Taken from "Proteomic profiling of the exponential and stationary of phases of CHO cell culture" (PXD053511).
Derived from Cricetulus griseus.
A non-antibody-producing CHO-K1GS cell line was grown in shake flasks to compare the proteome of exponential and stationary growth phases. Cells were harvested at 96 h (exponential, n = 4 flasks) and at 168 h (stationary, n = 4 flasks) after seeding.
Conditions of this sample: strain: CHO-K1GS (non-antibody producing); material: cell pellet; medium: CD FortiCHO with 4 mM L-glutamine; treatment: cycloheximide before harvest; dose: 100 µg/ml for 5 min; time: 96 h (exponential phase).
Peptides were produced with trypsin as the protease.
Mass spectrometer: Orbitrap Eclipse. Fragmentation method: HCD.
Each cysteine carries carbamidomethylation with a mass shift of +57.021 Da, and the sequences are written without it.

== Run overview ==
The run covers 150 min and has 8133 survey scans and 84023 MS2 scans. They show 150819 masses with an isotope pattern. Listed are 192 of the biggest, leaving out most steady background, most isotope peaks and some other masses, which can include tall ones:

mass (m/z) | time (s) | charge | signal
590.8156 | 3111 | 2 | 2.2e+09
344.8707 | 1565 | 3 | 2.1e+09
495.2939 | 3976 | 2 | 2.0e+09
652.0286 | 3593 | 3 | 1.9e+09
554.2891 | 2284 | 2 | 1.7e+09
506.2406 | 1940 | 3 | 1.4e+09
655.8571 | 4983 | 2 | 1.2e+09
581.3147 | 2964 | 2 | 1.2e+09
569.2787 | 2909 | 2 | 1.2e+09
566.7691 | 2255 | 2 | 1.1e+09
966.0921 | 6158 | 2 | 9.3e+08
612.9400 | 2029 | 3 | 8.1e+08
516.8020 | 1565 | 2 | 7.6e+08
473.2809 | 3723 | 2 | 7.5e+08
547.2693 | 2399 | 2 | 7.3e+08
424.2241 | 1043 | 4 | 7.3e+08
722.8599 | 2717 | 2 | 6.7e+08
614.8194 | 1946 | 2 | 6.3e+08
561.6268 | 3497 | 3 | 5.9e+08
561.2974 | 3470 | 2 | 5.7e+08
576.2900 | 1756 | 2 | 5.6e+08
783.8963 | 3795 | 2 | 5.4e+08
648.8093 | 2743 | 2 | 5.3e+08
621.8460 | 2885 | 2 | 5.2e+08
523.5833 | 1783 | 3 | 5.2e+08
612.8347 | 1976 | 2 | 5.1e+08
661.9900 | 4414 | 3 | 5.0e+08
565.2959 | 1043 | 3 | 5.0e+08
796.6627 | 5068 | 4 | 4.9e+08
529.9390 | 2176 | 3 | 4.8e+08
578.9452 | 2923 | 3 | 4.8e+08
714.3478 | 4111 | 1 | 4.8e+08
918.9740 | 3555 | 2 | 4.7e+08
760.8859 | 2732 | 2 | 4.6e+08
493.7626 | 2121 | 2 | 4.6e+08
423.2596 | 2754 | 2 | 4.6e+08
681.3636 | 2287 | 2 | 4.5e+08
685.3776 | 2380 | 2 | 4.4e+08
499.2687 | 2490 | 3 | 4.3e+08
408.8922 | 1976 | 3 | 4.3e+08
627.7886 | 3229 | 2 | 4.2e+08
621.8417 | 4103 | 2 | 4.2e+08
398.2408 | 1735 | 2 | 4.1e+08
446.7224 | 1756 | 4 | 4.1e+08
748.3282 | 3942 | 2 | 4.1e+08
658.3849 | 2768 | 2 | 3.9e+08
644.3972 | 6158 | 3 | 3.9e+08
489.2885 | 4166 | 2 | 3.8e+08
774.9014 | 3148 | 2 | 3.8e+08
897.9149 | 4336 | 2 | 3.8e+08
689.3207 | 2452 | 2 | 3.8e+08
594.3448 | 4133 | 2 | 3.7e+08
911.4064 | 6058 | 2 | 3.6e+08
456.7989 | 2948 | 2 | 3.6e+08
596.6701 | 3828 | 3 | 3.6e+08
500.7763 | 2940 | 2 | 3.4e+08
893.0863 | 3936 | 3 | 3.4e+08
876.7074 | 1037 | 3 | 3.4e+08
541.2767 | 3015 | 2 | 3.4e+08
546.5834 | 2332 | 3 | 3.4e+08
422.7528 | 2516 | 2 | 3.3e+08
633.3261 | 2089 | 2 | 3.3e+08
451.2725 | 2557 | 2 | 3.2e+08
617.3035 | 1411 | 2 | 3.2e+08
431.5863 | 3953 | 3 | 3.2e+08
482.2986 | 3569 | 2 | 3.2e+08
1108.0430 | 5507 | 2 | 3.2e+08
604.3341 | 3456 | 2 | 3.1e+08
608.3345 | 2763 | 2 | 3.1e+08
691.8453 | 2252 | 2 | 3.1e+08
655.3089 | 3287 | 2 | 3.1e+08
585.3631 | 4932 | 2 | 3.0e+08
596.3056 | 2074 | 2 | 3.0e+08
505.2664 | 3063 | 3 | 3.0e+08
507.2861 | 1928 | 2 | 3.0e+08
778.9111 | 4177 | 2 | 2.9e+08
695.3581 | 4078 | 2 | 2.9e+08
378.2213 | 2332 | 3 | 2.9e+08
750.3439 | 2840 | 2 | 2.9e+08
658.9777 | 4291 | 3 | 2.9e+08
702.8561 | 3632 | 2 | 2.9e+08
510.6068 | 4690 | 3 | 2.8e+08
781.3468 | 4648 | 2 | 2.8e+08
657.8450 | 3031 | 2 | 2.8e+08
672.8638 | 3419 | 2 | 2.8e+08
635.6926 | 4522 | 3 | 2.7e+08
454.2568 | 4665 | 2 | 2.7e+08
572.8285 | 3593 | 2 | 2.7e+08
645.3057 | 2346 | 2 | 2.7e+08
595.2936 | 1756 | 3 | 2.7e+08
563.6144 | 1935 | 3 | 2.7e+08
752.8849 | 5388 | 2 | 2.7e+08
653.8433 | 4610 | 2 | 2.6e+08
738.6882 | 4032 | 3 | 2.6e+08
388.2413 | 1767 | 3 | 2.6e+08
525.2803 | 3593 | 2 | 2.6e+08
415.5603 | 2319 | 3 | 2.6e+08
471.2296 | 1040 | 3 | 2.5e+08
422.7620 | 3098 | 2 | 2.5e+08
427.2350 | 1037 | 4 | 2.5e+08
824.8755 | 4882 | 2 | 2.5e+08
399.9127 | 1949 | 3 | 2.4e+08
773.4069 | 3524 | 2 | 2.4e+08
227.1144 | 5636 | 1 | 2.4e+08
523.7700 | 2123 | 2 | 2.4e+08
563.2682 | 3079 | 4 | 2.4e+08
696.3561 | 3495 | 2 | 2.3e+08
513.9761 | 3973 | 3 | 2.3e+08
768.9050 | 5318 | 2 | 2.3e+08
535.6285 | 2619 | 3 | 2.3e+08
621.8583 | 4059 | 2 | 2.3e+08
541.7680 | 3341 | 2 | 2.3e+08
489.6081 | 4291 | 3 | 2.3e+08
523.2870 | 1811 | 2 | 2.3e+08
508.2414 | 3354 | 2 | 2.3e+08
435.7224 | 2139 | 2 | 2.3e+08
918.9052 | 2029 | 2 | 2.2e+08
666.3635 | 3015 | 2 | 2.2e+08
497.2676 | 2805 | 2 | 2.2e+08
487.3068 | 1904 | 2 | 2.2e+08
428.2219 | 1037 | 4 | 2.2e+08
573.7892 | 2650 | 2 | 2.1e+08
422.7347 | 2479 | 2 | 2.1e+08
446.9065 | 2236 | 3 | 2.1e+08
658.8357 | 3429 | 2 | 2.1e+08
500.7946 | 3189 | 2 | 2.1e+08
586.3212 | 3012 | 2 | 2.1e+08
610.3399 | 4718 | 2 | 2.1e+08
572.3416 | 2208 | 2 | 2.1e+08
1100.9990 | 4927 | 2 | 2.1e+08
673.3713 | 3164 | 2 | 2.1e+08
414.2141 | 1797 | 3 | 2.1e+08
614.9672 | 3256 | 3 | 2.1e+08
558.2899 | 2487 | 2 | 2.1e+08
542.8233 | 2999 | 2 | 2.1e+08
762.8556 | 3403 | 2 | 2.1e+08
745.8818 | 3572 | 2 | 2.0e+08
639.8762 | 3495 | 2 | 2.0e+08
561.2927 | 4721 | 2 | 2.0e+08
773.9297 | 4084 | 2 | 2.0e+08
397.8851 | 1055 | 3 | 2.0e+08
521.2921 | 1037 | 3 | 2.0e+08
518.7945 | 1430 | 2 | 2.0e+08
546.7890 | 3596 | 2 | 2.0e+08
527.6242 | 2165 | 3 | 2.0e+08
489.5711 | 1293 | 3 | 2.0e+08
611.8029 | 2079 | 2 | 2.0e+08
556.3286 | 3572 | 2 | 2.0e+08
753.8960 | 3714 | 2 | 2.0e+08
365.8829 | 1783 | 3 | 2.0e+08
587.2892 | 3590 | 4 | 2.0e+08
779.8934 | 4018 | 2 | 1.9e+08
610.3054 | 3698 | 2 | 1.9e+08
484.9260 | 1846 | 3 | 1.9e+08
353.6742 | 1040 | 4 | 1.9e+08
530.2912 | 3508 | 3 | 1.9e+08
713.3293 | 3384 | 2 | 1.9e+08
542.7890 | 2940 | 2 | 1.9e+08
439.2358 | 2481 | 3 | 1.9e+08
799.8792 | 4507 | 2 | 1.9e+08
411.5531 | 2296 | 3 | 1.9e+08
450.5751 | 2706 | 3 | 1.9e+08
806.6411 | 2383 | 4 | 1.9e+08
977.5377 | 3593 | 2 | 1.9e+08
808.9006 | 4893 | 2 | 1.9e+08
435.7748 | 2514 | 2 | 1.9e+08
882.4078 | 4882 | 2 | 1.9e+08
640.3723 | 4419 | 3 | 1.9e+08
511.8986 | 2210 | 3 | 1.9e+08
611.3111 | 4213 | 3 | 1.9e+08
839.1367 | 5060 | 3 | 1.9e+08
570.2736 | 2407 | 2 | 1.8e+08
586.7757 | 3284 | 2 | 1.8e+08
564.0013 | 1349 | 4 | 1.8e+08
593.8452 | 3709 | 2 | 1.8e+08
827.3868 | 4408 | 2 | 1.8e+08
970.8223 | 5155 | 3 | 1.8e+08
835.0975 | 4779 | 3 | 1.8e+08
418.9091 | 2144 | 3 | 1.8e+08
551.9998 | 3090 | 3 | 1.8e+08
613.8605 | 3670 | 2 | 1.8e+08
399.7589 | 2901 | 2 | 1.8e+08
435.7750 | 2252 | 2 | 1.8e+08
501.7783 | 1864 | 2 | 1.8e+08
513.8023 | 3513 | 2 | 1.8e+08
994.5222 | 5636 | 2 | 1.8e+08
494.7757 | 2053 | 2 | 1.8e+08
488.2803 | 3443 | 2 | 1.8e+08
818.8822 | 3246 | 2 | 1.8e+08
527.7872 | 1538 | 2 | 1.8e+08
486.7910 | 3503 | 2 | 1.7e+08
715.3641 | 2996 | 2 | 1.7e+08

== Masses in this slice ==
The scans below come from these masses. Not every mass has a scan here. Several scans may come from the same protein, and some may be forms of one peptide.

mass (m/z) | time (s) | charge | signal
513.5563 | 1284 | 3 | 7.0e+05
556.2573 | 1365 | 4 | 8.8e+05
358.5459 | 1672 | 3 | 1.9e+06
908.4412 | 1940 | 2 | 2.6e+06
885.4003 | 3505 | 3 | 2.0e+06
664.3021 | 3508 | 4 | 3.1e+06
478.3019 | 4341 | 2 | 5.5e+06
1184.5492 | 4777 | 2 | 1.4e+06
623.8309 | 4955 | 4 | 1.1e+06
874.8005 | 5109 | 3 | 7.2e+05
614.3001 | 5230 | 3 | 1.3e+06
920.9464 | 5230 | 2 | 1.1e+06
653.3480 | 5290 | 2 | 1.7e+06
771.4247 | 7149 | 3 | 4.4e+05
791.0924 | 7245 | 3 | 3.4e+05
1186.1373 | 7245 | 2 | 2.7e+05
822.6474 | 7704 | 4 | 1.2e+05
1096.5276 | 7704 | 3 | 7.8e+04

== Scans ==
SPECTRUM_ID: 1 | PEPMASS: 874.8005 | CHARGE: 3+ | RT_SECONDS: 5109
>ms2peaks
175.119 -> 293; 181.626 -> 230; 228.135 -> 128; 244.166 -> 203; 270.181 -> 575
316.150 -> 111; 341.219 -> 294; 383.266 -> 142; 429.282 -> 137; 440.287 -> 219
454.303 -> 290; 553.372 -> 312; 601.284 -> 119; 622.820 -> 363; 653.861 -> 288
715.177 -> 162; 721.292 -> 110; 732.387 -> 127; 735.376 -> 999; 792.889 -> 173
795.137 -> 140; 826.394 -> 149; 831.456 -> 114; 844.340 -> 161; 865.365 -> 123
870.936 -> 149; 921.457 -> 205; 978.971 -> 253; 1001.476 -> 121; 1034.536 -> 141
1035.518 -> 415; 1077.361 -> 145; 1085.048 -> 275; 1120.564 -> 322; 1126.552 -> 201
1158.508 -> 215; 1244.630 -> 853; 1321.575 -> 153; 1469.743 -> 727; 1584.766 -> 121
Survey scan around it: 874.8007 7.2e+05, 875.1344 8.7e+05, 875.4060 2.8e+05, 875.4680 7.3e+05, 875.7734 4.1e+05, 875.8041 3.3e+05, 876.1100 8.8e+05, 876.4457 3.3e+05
Putative peptide: GVLIAVLDTGVDPGAPGMQVTSDGKPK (0.99)
Annotated peaks: y15++ = 735.376, y12+ = 1244.630, y15+ = 1469.743, b3+ = 270.181, y21++ = 1035.518, y12++ = 622.820, y23++ = 1120.564, b6+ = 553.372, b5+ = 454.303, y22++ = 1085.048, y20++ = 978.971, y19++ = 921.457, y2+ = 244.166, y16++ = 792.889, y18++ = 870.936, b4+ = 383.266, y4+ = 429.282, internal-QV = 228.135, y7+ = 732.387, y16+ = 1584.766, y8+ = 831.456

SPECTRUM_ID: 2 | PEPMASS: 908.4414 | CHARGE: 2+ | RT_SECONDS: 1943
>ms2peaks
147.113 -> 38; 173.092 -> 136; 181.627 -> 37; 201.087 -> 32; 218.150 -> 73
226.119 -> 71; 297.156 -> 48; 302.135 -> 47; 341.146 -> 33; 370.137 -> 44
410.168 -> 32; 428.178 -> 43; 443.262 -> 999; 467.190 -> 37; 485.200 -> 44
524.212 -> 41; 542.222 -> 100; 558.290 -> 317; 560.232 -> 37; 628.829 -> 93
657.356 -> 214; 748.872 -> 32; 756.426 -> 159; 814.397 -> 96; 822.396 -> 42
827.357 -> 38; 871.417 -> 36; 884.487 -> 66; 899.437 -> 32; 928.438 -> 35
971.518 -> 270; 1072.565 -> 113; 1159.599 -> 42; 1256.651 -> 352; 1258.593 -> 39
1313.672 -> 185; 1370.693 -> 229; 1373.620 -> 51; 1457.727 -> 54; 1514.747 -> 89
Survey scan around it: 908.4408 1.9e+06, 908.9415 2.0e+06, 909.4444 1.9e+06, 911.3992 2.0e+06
Putative peptide: TAEGSGGPSTSQVVDPQAK (0.99)
Annotated peaks: y4+ = 443.262, y12+ = 1256.651, y5+ = 558.290, y9+ = 971.518, y14+ = 1370.693, y6+ = 657.356, y13+ = 1313.672, y7+ = 756.426, b2+ = 173.092, y10+ = 1072.565, b7-H2O+ = 542.222, y12++ = 628.829, y16+ = 1514.747, y2+ = 218.150, internal-PQ = 226.119, y8+ = 884.487, y15+ = 1457.727, b15+ = 1373.620, internal-PQA = 297.156, b3+ = 302.135, b6-H2O+ = 485.200, b5-H2O+ = 428.178, y17++ = 822.396, y11+ = 1159.599, b14+ = 1258.593, b10-H2O+ = 827.357, y1+ = 147.113, b7+ = 560.232, b4-H2O+ = 341.146, y16-H2O++ = 748.872, internal-AE = 201.087, precursor-H2O++ = 899.437

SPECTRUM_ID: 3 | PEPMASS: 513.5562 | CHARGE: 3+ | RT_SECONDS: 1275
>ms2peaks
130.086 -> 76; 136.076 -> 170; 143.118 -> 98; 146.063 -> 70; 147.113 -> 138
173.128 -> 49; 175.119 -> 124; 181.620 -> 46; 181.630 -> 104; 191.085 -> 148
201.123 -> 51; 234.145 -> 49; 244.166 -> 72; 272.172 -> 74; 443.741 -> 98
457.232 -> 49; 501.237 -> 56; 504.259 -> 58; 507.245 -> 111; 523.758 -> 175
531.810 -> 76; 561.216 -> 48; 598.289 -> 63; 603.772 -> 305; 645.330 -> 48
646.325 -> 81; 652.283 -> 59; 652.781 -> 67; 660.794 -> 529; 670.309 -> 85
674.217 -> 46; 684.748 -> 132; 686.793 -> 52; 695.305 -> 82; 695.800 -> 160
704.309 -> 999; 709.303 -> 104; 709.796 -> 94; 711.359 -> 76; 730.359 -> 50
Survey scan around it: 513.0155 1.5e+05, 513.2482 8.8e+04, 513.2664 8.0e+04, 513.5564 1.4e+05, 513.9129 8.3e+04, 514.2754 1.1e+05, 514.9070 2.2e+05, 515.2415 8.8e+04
Putative peptide: MSNCCEEISRPR (0.99)
Annotated peaks: y11++ = 704.309, y10++ = 660.794, y9++ = 603.772, y8++ = 523.758, y11-NH3++ = 695.800, a2+ = 191.085, y1+ = 175.119, y7++ = 443.741, y11-H2O++ = 695.305, y2+ = 272.172, y10-NH3++ isotope = 652.781, y10-NH3++ = 652.283, internal-IS = 201.123, internal-IS-CO = 173.128

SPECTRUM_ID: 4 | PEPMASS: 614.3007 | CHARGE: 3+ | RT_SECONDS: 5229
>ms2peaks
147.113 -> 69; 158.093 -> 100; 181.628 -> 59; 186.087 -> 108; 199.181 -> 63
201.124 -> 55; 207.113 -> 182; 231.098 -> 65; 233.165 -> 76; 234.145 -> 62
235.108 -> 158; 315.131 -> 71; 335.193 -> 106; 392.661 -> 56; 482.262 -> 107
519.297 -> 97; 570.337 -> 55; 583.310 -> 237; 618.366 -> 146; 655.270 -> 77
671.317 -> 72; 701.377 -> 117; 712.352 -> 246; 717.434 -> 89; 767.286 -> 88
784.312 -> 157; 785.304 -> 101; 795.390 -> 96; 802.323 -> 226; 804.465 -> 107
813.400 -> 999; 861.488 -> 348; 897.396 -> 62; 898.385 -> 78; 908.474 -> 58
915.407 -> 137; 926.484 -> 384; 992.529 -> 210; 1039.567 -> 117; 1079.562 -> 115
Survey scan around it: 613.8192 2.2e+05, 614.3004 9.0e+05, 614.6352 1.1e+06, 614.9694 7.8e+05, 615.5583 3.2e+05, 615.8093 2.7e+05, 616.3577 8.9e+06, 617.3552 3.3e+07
Putative peptide: NAEGEATELITETFTSK (0.99)
Annotated peaks: y7+ = 813.400, y8+ = 926.484, y6+ = 712.352, y5+ = 583.310, b8+ = 802.323, b8-H2O+ = 784.312, b9+ = 915.407, y9+ = 1039.567, b2+ = 186.087, y4+ = 482.262, y3+ = 335.193, a2+ = 158.093, y7-H2O+ = 795.390, b9-NH3+ = 898.385, b7-H2O+ = 655.270, b3+ = 315.131, y1+ = 147.113, internal-TE = 231.098, b9-H2O+ = 897.396, y2+ = 234.145, y8-H2O+ = 908.474
Likely interfering peptide: FSMGSVVAGMLK (2+, m/z 613.82): b2+ = 235.108, y5+ = 519.297, y6+ = 618.366, y7+ = 717.434, y8+ = 804.465, y9+ = 861.488, y10+ = 992.529, y11+ = 1079.562

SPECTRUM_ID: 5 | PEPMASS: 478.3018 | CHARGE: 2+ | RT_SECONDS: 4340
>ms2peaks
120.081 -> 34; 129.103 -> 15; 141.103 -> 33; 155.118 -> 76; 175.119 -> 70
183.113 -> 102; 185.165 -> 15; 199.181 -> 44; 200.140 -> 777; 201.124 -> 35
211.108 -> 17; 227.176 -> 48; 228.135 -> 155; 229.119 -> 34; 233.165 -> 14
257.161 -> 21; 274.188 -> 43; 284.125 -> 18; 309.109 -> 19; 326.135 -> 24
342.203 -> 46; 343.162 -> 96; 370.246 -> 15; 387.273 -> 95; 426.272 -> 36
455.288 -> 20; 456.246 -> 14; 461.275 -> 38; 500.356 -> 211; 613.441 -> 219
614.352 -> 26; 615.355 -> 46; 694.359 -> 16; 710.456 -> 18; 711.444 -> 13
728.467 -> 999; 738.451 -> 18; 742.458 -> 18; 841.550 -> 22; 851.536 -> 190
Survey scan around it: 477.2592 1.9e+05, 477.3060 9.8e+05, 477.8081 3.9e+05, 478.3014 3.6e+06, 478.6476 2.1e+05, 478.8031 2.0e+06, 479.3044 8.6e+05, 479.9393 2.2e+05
Putative peptide: NIDILIVR (0.99)
Annotated peaks: y6+ = 728.467, a2+ = 200.140, y5+ = 613.441, y4+ = 500.356, b2+ = 228.135, b3+ = 343.162, y3+ = 387.273, y1+ = 175.119, internal-IL = 227.176, internal-IDI = 342.203, internal-IL-CO = 199.181, y2+ = 274.188, internal-ID-CO = 201.124, internal-ID = 229.119, b3-NH3+ = 326.135, y7+ = 841.550, y2-NH3+ = 257.161, internal-IDIL = 455.288, y6-H2O+ = 710.456, b2-NH3+ = 211.108, y3-NH3+ = 370.246, b4+ = 456.246, y6-NH3+ = 711.444

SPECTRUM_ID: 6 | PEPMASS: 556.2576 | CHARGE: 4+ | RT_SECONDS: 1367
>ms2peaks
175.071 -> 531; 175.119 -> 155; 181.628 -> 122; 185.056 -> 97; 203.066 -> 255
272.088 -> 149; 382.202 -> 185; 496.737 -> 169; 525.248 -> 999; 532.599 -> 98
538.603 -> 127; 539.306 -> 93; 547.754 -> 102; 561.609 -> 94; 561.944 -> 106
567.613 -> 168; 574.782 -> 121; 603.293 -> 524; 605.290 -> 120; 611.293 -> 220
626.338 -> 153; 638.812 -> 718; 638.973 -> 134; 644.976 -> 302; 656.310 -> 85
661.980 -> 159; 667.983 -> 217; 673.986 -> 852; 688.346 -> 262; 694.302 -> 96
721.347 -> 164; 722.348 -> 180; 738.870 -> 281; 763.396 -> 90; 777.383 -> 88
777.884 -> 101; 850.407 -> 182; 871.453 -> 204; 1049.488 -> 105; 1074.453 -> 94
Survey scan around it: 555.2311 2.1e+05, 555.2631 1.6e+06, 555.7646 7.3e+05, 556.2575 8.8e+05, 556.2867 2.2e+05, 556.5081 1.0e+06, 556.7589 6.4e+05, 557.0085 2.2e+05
Putative peptide: DSSTMSHTVAGVGGGDHSHQVR (0.99)
Annotated peaks: y10++ = 525.248, y20+++ = 673.986, y13++ = 638.812, a2+ = 175.071, y12++ = 603.293, y19+++ = 644.976, y15++ = 738.870, y14++ = 688.346, b2+ = 203.066, y18+++ = 611.293, y6++ = 382.202, y9++ = 496.737, y17+++ = 567.613, y1+ = 175.119, y5+ = 626.338, b3-H2O+ = 272.088, y16+++ = 538.603, y11++ = 574.782, y10+ = 1049.488, b2-H2O+ = 185.056, b11+ = 1074.453, y4+ = 539.306, y6+ = 763.396

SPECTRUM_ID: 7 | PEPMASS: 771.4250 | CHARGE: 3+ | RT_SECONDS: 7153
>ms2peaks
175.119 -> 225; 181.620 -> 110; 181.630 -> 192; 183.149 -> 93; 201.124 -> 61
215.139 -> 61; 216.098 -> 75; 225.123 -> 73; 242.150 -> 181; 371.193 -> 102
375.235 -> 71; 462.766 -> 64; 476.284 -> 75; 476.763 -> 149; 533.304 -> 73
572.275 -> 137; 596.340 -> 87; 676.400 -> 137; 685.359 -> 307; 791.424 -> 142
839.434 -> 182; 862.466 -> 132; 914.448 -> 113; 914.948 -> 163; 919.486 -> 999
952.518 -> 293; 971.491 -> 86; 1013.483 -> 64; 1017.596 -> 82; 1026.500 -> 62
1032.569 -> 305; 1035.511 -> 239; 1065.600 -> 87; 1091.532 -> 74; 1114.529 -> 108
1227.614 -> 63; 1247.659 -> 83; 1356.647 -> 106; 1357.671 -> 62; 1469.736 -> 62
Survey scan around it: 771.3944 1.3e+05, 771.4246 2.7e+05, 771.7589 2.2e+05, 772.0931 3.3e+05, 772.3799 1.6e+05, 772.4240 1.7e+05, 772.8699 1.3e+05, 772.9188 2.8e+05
Putative peptide: PITEMLPGILSQLGADSLTSLR (0.99)
Annotated peaks: y9+ = 919.486, b6+ = 685.359, y10+ = 1032.569, b9+ = 952.518, y1+ = 175.119, b8+ = 839.434, internal-QL = 242.150, y7+ = 791.424, b5+ = 572.275, y6+ = 676.400, y8+ = 862.466, a2+ = 183.149, b10+ = 1065.600, internal-PGILSQ = 596.340, y12+ = 1247.659, internal-SQ = 216.098, y4+ = 476.284, y3+ = 375.235, internal-LS = 201.124, internal-IT = 215.139

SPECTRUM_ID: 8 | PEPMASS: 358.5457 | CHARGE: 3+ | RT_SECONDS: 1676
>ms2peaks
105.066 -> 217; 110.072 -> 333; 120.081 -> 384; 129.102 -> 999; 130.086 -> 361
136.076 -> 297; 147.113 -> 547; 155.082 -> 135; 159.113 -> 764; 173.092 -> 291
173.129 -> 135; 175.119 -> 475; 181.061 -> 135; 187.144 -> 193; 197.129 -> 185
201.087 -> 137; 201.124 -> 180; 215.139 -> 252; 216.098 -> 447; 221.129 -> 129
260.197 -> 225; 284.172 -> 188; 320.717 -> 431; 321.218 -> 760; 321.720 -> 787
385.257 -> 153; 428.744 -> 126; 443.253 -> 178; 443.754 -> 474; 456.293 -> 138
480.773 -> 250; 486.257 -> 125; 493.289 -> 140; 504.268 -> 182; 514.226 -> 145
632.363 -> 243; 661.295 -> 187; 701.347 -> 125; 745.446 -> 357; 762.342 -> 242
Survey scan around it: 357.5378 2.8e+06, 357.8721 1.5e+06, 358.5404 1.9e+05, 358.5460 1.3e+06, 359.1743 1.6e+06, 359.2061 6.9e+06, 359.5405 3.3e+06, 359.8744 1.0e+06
Putative peptide: ISQLKDELK (0.99)
Annotated peaks: y1-H2O+ = 129.102, y1+ = 147.113, y1-NH3+ = 130.086, y6+ = 745.446, y8++ = 480.773, y5+ = 632.363, y2+ = 260.197, y4+ = 504.268, b2+ = 201.124, a2+ = 173.129, y7-NH3++ = 428.744, y4-H2O+ = 486.257

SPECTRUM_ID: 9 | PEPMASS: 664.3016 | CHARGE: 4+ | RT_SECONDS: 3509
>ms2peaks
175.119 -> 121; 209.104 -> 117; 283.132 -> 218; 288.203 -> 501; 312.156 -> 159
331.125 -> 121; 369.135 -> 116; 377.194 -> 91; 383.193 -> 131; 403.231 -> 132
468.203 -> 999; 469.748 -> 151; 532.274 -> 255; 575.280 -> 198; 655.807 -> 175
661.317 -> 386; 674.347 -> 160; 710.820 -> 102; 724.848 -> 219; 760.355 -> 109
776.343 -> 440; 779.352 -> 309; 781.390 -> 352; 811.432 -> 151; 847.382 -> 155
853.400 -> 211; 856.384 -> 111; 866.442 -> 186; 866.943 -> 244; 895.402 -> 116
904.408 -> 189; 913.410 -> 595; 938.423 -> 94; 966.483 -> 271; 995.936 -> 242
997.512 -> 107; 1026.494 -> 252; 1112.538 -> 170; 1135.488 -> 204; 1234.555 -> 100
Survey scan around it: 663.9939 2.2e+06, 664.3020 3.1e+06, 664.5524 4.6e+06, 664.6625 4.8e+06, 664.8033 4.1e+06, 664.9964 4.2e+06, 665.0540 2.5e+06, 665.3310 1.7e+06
Putative peptide: HACVPVDFEEVHVSSNADEEDIR (0.99)
Annotated peaks: b4+ = 468.203, y2+ = 288.203, y6+ = 776.343, y5+ = 661.317, b7+ = 779.352, y4+ = 532.274, y17++ = 995.936, b5++ = 283.132, y10+ = 1135.488, b16++ = 904.408, internal-PVD = 312.156, y7+ = 847.382, y3+ = 403.231, y1+ = 175.119, b2+ = 209.104, b3+ = 369.135, b16-H2O++ = 895.402, b13++ = 760.355, b12++ = 710.820, y11+ = 1234.555, y16++ = 938.423

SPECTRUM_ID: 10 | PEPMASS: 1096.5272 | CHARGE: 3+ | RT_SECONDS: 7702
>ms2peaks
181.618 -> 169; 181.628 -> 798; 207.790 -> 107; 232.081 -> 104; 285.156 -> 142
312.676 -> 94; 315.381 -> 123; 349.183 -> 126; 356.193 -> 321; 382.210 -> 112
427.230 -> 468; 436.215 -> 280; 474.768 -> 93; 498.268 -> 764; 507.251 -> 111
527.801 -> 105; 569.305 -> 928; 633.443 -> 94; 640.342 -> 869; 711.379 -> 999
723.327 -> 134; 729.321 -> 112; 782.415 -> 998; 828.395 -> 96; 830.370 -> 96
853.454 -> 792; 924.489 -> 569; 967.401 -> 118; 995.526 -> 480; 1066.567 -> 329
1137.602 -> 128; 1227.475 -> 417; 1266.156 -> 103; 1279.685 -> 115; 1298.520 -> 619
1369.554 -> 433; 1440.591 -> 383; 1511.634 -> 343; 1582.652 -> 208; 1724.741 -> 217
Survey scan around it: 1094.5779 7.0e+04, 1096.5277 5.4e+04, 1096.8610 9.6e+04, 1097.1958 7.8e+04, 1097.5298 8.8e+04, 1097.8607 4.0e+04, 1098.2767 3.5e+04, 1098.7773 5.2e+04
Putative peptide: AAAAAAAAAAAAAAAAAAAAAAAAAAAAAMEEDSEASSSR (0.99)
Annotated peaks: b10+ = 711.379, b11+ = 782.415, b8+ = 569.305, b9+ = 640.342, b12+ = 853.454, b7+ = 498.268, y12+ = 1298.520, b13+ = 924.489, b14+ = 995.526, b6+ = 427.230, y13+ = 1369.554, y11+ = 1227.475, y14+ = 1440.591, y15+ = 1511.634, b15+ = 1066.567, b5+ = 356.193, y4+ = 436.215, y18+ = 1724.741, y16+ = 1582.652, b4+ = 285.156, y7+ = 723.327, b16+ = 1137.602, y3+ = 349.183, y9+ = 967.401, b18+ = 1279.685, y5+ = 507.251

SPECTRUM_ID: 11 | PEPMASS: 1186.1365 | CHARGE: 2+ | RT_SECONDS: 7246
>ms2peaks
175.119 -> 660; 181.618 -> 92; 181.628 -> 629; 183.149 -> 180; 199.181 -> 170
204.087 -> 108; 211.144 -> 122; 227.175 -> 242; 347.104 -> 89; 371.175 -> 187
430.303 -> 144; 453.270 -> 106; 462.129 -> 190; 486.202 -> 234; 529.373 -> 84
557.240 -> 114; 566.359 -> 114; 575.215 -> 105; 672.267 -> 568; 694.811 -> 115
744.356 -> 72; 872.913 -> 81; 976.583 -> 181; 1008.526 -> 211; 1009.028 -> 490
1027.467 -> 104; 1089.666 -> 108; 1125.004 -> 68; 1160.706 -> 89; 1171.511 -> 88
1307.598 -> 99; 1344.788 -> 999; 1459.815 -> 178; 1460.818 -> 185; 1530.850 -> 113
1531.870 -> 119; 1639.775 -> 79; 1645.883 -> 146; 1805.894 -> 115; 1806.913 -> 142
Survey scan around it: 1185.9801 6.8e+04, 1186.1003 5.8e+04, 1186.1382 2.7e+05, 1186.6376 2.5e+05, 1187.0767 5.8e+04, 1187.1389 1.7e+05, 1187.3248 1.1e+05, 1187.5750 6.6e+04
Putative peptide: LLEPICDADPSALANYVVALVK (0.99)
Annotated peaks: y13+ = 1344.788, internal-PICDAD = 672.267, y19++ isotope = 1009.028, b2+ = 227.175, internal-PICD = 486.202, y19++ = 1008.526, internal-CDAD = 462.129, internal-PIC = 371.175, y14+ isotope = 1460.818, y9+ = 976.583, y14+ = 1459.815, a2+ = 199.181, y16+ = 1645.883, y4+ = 430.303, y17+ = 1805.894, internal-PICDA = 557.240, b5+ = 566.359, y15+ = 1530.850, y10+ = 1089.666, b4+ = 453.270, b9+ = 1027.467, internal-CDA = 347.104, y11+ = 1160.706, y5+ = 529.373

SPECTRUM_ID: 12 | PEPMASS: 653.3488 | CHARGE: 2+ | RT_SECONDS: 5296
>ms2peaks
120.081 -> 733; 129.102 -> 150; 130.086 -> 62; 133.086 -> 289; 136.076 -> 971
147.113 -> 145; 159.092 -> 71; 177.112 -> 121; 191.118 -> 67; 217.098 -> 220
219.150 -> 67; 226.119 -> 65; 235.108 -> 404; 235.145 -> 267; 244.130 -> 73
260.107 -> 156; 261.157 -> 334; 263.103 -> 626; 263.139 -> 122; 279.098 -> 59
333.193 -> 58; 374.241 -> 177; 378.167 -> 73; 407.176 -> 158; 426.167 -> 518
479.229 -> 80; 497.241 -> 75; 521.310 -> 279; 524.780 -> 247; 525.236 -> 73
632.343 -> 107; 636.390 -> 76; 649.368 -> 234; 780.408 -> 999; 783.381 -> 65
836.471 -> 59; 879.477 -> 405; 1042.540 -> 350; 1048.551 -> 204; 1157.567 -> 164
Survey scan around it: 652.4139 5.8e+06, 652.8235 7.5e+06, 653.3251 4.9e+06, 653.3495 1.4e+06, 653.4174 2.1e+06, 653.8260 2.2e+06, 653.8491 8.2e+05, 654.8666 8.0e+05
Putative peptide: TGVPDGIMQFIK (0.90)
Annotated peaks: imm F = 120.081, y9++ = 524.780, y9+ = 1048.551, y1-H2O+ = 129.102, y1+ = 147.113, y1-NH3+ = 130.086, y7+ = 836.471

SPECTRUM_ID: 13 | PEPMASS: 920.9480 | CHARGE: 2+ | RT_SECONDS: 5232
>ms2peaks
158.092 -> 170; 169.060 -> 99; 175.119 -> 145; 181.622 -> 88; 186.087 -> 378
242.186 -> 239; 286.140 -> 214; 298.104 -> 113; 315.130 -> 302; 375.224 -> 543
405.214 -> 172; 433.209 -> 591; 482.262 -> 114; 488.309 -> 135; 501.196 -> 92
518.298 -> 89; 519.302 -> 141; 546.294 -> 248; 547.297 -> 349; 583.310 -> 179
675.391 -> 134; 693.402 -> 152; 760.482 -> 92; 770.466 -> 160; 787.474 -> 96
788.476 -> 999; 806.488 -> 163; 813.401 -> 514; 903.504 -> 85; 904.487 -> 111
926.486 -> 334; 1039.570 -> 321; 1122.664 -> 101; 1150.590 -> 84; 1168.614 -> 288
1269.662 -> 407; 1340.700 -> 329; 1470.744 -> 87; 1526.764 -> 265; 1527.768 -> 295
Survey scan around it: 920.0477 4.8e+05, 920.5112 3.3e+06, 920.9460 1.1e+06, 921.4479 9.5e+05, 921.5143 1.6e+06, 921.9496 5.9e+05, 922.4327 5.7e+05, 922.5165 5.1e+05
Same neutral mass as scan 4, at another charge and at about the same time. Recurring here: that scan's b2+, b3+, y4+, y5+, y7+, y8+ and y9+.
Putative peptide: NAEGEATELITETFTSK (0.99)
Annotated peaks: y7+ = 813.401, y11+ = 1269.662, b2+ = 186.087, y8+ = 926.486, y12+ = 1340.700, y9+ = 1039.570, b3+ = 315.130, y14+ isotope = 1527.768, y10+ = 1168.614, y14+ = 1526.764, y5+ = 583.310, a2+ = 158.092, y4+ = 482.262, b3-NH3+ = 298.104, b2-NH3+ = 169.060, b5+ = 501.196

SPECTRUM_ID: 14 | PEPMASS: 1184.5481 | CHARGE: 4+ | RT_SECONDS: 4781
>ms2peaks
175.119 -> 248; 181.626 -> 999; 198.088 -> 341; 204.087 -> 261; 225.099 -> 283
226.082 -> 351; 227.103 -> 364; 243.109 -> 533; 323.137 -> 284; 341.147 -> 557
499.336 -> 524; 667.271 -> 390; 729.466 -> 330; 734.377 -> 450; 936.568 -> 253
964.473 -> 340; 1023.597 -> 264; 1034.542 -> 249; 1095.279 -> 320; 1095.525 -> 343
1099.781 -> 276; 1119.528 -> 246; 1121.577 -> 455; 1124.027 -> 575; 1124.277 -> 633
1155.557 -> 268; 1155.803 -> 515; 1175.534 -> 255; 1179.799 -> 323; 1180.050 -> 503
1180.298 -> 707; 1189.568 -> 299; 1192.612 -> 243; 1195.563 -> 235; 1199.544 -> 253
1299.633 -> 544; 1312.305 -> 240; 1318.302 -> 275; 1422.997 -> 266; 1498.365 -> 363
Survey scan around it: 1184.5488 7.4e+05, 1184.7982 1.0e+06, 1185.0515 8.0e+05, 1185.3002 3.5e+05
Putative peptide: none found

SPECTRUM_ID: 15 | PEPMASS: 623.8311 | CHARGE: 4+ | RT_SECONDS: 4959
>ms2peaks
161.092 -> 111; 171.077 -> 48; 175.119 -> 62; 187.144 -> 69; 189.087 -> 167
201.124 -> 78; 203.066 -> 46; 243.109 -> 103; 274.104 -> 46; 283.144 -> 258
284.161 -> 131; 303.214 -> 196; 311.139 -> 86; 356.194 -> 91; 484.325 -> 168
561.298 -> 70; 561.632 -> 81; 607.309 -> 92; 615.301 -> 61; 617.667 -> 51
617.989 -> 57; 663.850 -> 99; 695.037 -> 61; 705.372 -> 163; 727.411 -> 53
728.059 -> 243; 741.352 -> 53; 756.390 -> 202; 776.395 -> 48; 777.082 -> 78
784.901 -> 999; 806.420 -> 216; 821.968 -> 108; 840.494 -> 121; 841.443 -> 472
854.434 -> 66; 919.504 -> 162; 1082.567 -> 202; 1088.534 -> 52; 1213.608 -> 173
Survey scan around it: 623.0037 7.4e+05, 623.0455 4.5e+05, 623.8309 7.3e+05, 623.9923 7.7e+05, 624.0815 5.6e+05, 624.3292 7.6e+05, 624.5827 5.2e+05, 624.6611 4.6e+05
Putative peptide: YFVESSHPDVIQHLLQDPVIR (0.90)
Annotated peaks: a2+ = 283.144, y19+++ = 728.059, y4+ = 484.325, y7+ = 840.494, y14++ = 821.968, b2+ = 311.139, y20+++ = 777.082, y1+ = 175.119, y18+++ = 695.037, y6+ = 727.411
Likely interfering peptide: STIGGQIMYLTGMVDKR (3+, m/z 623.99): b2+ = 189.087, y2+ = 303.214, y6+ = 705.372, y7+ = 806.420, y8+ = 919.504, y9+ = 1082.567, y10+ = 1213.608

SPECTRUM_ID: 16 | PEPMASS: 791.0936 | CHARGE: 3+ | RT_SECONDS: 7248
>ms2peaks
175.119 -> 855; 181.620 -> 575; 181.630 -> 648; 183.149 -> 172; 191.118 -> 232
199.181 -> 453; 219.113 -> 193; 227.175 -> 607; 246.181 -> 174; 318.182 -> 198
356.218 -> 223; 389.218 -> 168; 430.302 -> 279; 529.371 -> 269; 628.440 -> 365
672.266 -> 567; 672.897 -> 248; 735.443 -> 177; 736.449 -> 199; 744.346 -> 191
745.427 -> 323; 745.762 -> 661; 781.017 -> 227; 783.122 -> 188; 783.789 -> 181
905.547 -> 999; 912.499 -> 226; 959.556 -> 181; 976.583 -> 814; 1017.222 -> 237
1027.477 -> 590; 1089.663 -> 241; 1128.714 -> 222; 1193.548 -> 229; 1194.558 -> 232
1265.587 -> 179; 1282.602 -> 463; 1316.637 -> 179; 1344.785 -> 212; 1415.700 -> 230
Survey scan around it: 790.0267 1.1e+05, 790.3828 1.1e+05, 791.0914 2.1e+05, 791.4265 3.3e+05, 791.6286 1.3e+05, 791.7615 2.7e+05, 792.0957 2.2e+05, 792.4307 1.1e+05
Same neutral mass as scan 11, at another charge and at about the same time. Shared peaks include scan 11's b2+, b9+, y4+, y5+, y9+, y10+ and y13+.
Putative peptide: LLEPICDADPSALANYVVALVK (0.90)
Annotated peaks: y8+ = 905.547, y9+ = 976.583, b2+ = 227.175, b9+ = 1027.477, internal-PICDAD = 672.266, b12+ = 1282.602, a2+ = 199.181, y6+ = 628.440, y4+ = 430.302, y5+ = 529.371, y13++ = 672.897, y10+ = 1089.663, b11-H2O+ isotope = 1194.558, b11-H2O+ = 1193.548, b3+ = 356.218, y13+ = 1344.785, y9-NH3+ = 959.556, y2+ = 246.181

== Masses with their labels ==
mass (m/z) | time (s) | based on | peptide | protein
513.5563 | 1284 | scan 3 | MSNCCEEISRPR | Zdhhc21
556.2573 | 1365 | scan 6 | DSSTMSHTVAGVGGGDHSHQVR | Prkci
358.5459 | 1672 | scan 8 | ISQLKDELK | Rbm27
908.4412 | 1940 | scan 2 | TAEGSGGPSTSQVVDPQAK | General transcription and DNA repair factor IIH helicase/translocase subunit XPB (G3HKJ3)
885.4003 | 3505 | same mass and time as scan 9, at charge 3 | HACVPVDFEEVHVSSNADEEDIR | Idh3g
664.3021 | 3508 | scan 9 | HACVPVDFEEVHVSSNADEEDIR | Idh3g
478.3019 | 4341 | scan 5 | NIDILIVR | Idh3g
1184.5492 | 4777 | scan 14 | unknown | -
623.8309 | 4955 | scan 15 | YFVESSHPDVIQHLLQDPVIR | General transcription and DNA repair factor IIH helicase/translocase subunit XPB (G3HKJ3)
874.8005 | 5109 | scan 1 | GVLIAVLDTGVDPGAPGMQVTSDGKPK | Tpp2
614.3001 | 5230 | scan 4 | NAEGEATELITETFTSK | General transcription and DNA repair factor IIH helicase/translocase subunit XPB (G3HKJ3)
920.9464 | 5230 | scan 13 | NAEGEATELITETFTSK | General transcription and DNA repair factor IIH helicase/translocase subunit XPB (G3HKJ3)
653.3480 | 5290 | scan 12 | TGVPDGIMQFIK | General transcription and DNA repair factor IIH helicase/translocase subunit XPB (G3HKJ3)
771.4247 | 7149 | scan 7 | PITEMLPGILSQLGADSLTSLR | Btf3l4
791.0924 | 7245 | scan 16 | LLEPICDADPSALANYVVALVK | Rbm27
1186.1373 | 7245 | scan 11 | LLEPICDADPSALANYVVALVK | Rbm27
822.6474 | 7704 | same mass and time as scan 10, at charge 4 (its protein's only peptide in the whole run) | AAAAAAAAAAAAAAAAAAAAAAAAAAAAAMEEDSEASSSR | Ube3a (rests on one peptide)
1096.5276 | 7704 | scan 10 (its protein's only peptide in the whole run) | AAAAAAAAAAAAAAAAAAAAAAAAAAAAAMEEDSEASSSR | Ube3a (rests on one peptide)

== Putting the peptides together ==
- Scans 2, 4, 12, 13 and 15: 4 peptides of General transcription and DNA repair factor IIH helicase/translocase subunit XPB (I79_011220, G3HKJ3). These scans cover residues 621-632, 650-670, 676-692 and 698-716 of its 1183 residues.
- Scans 5 and 9: 2 peptides of Isocitrate dehydrogenase [NAD] subunit, mitochondrial (Idh3g, A0A8C2LZK8). These scans cover residues 79-101 and 160-167 of its 393 residues.
- Scans 8, 11 and 16: 2 peptides of RNA-binding protein 27 (Rbm27, A0A9J7FB68). These scans cover residues 16-37 and 873-881 of its 1059 residues.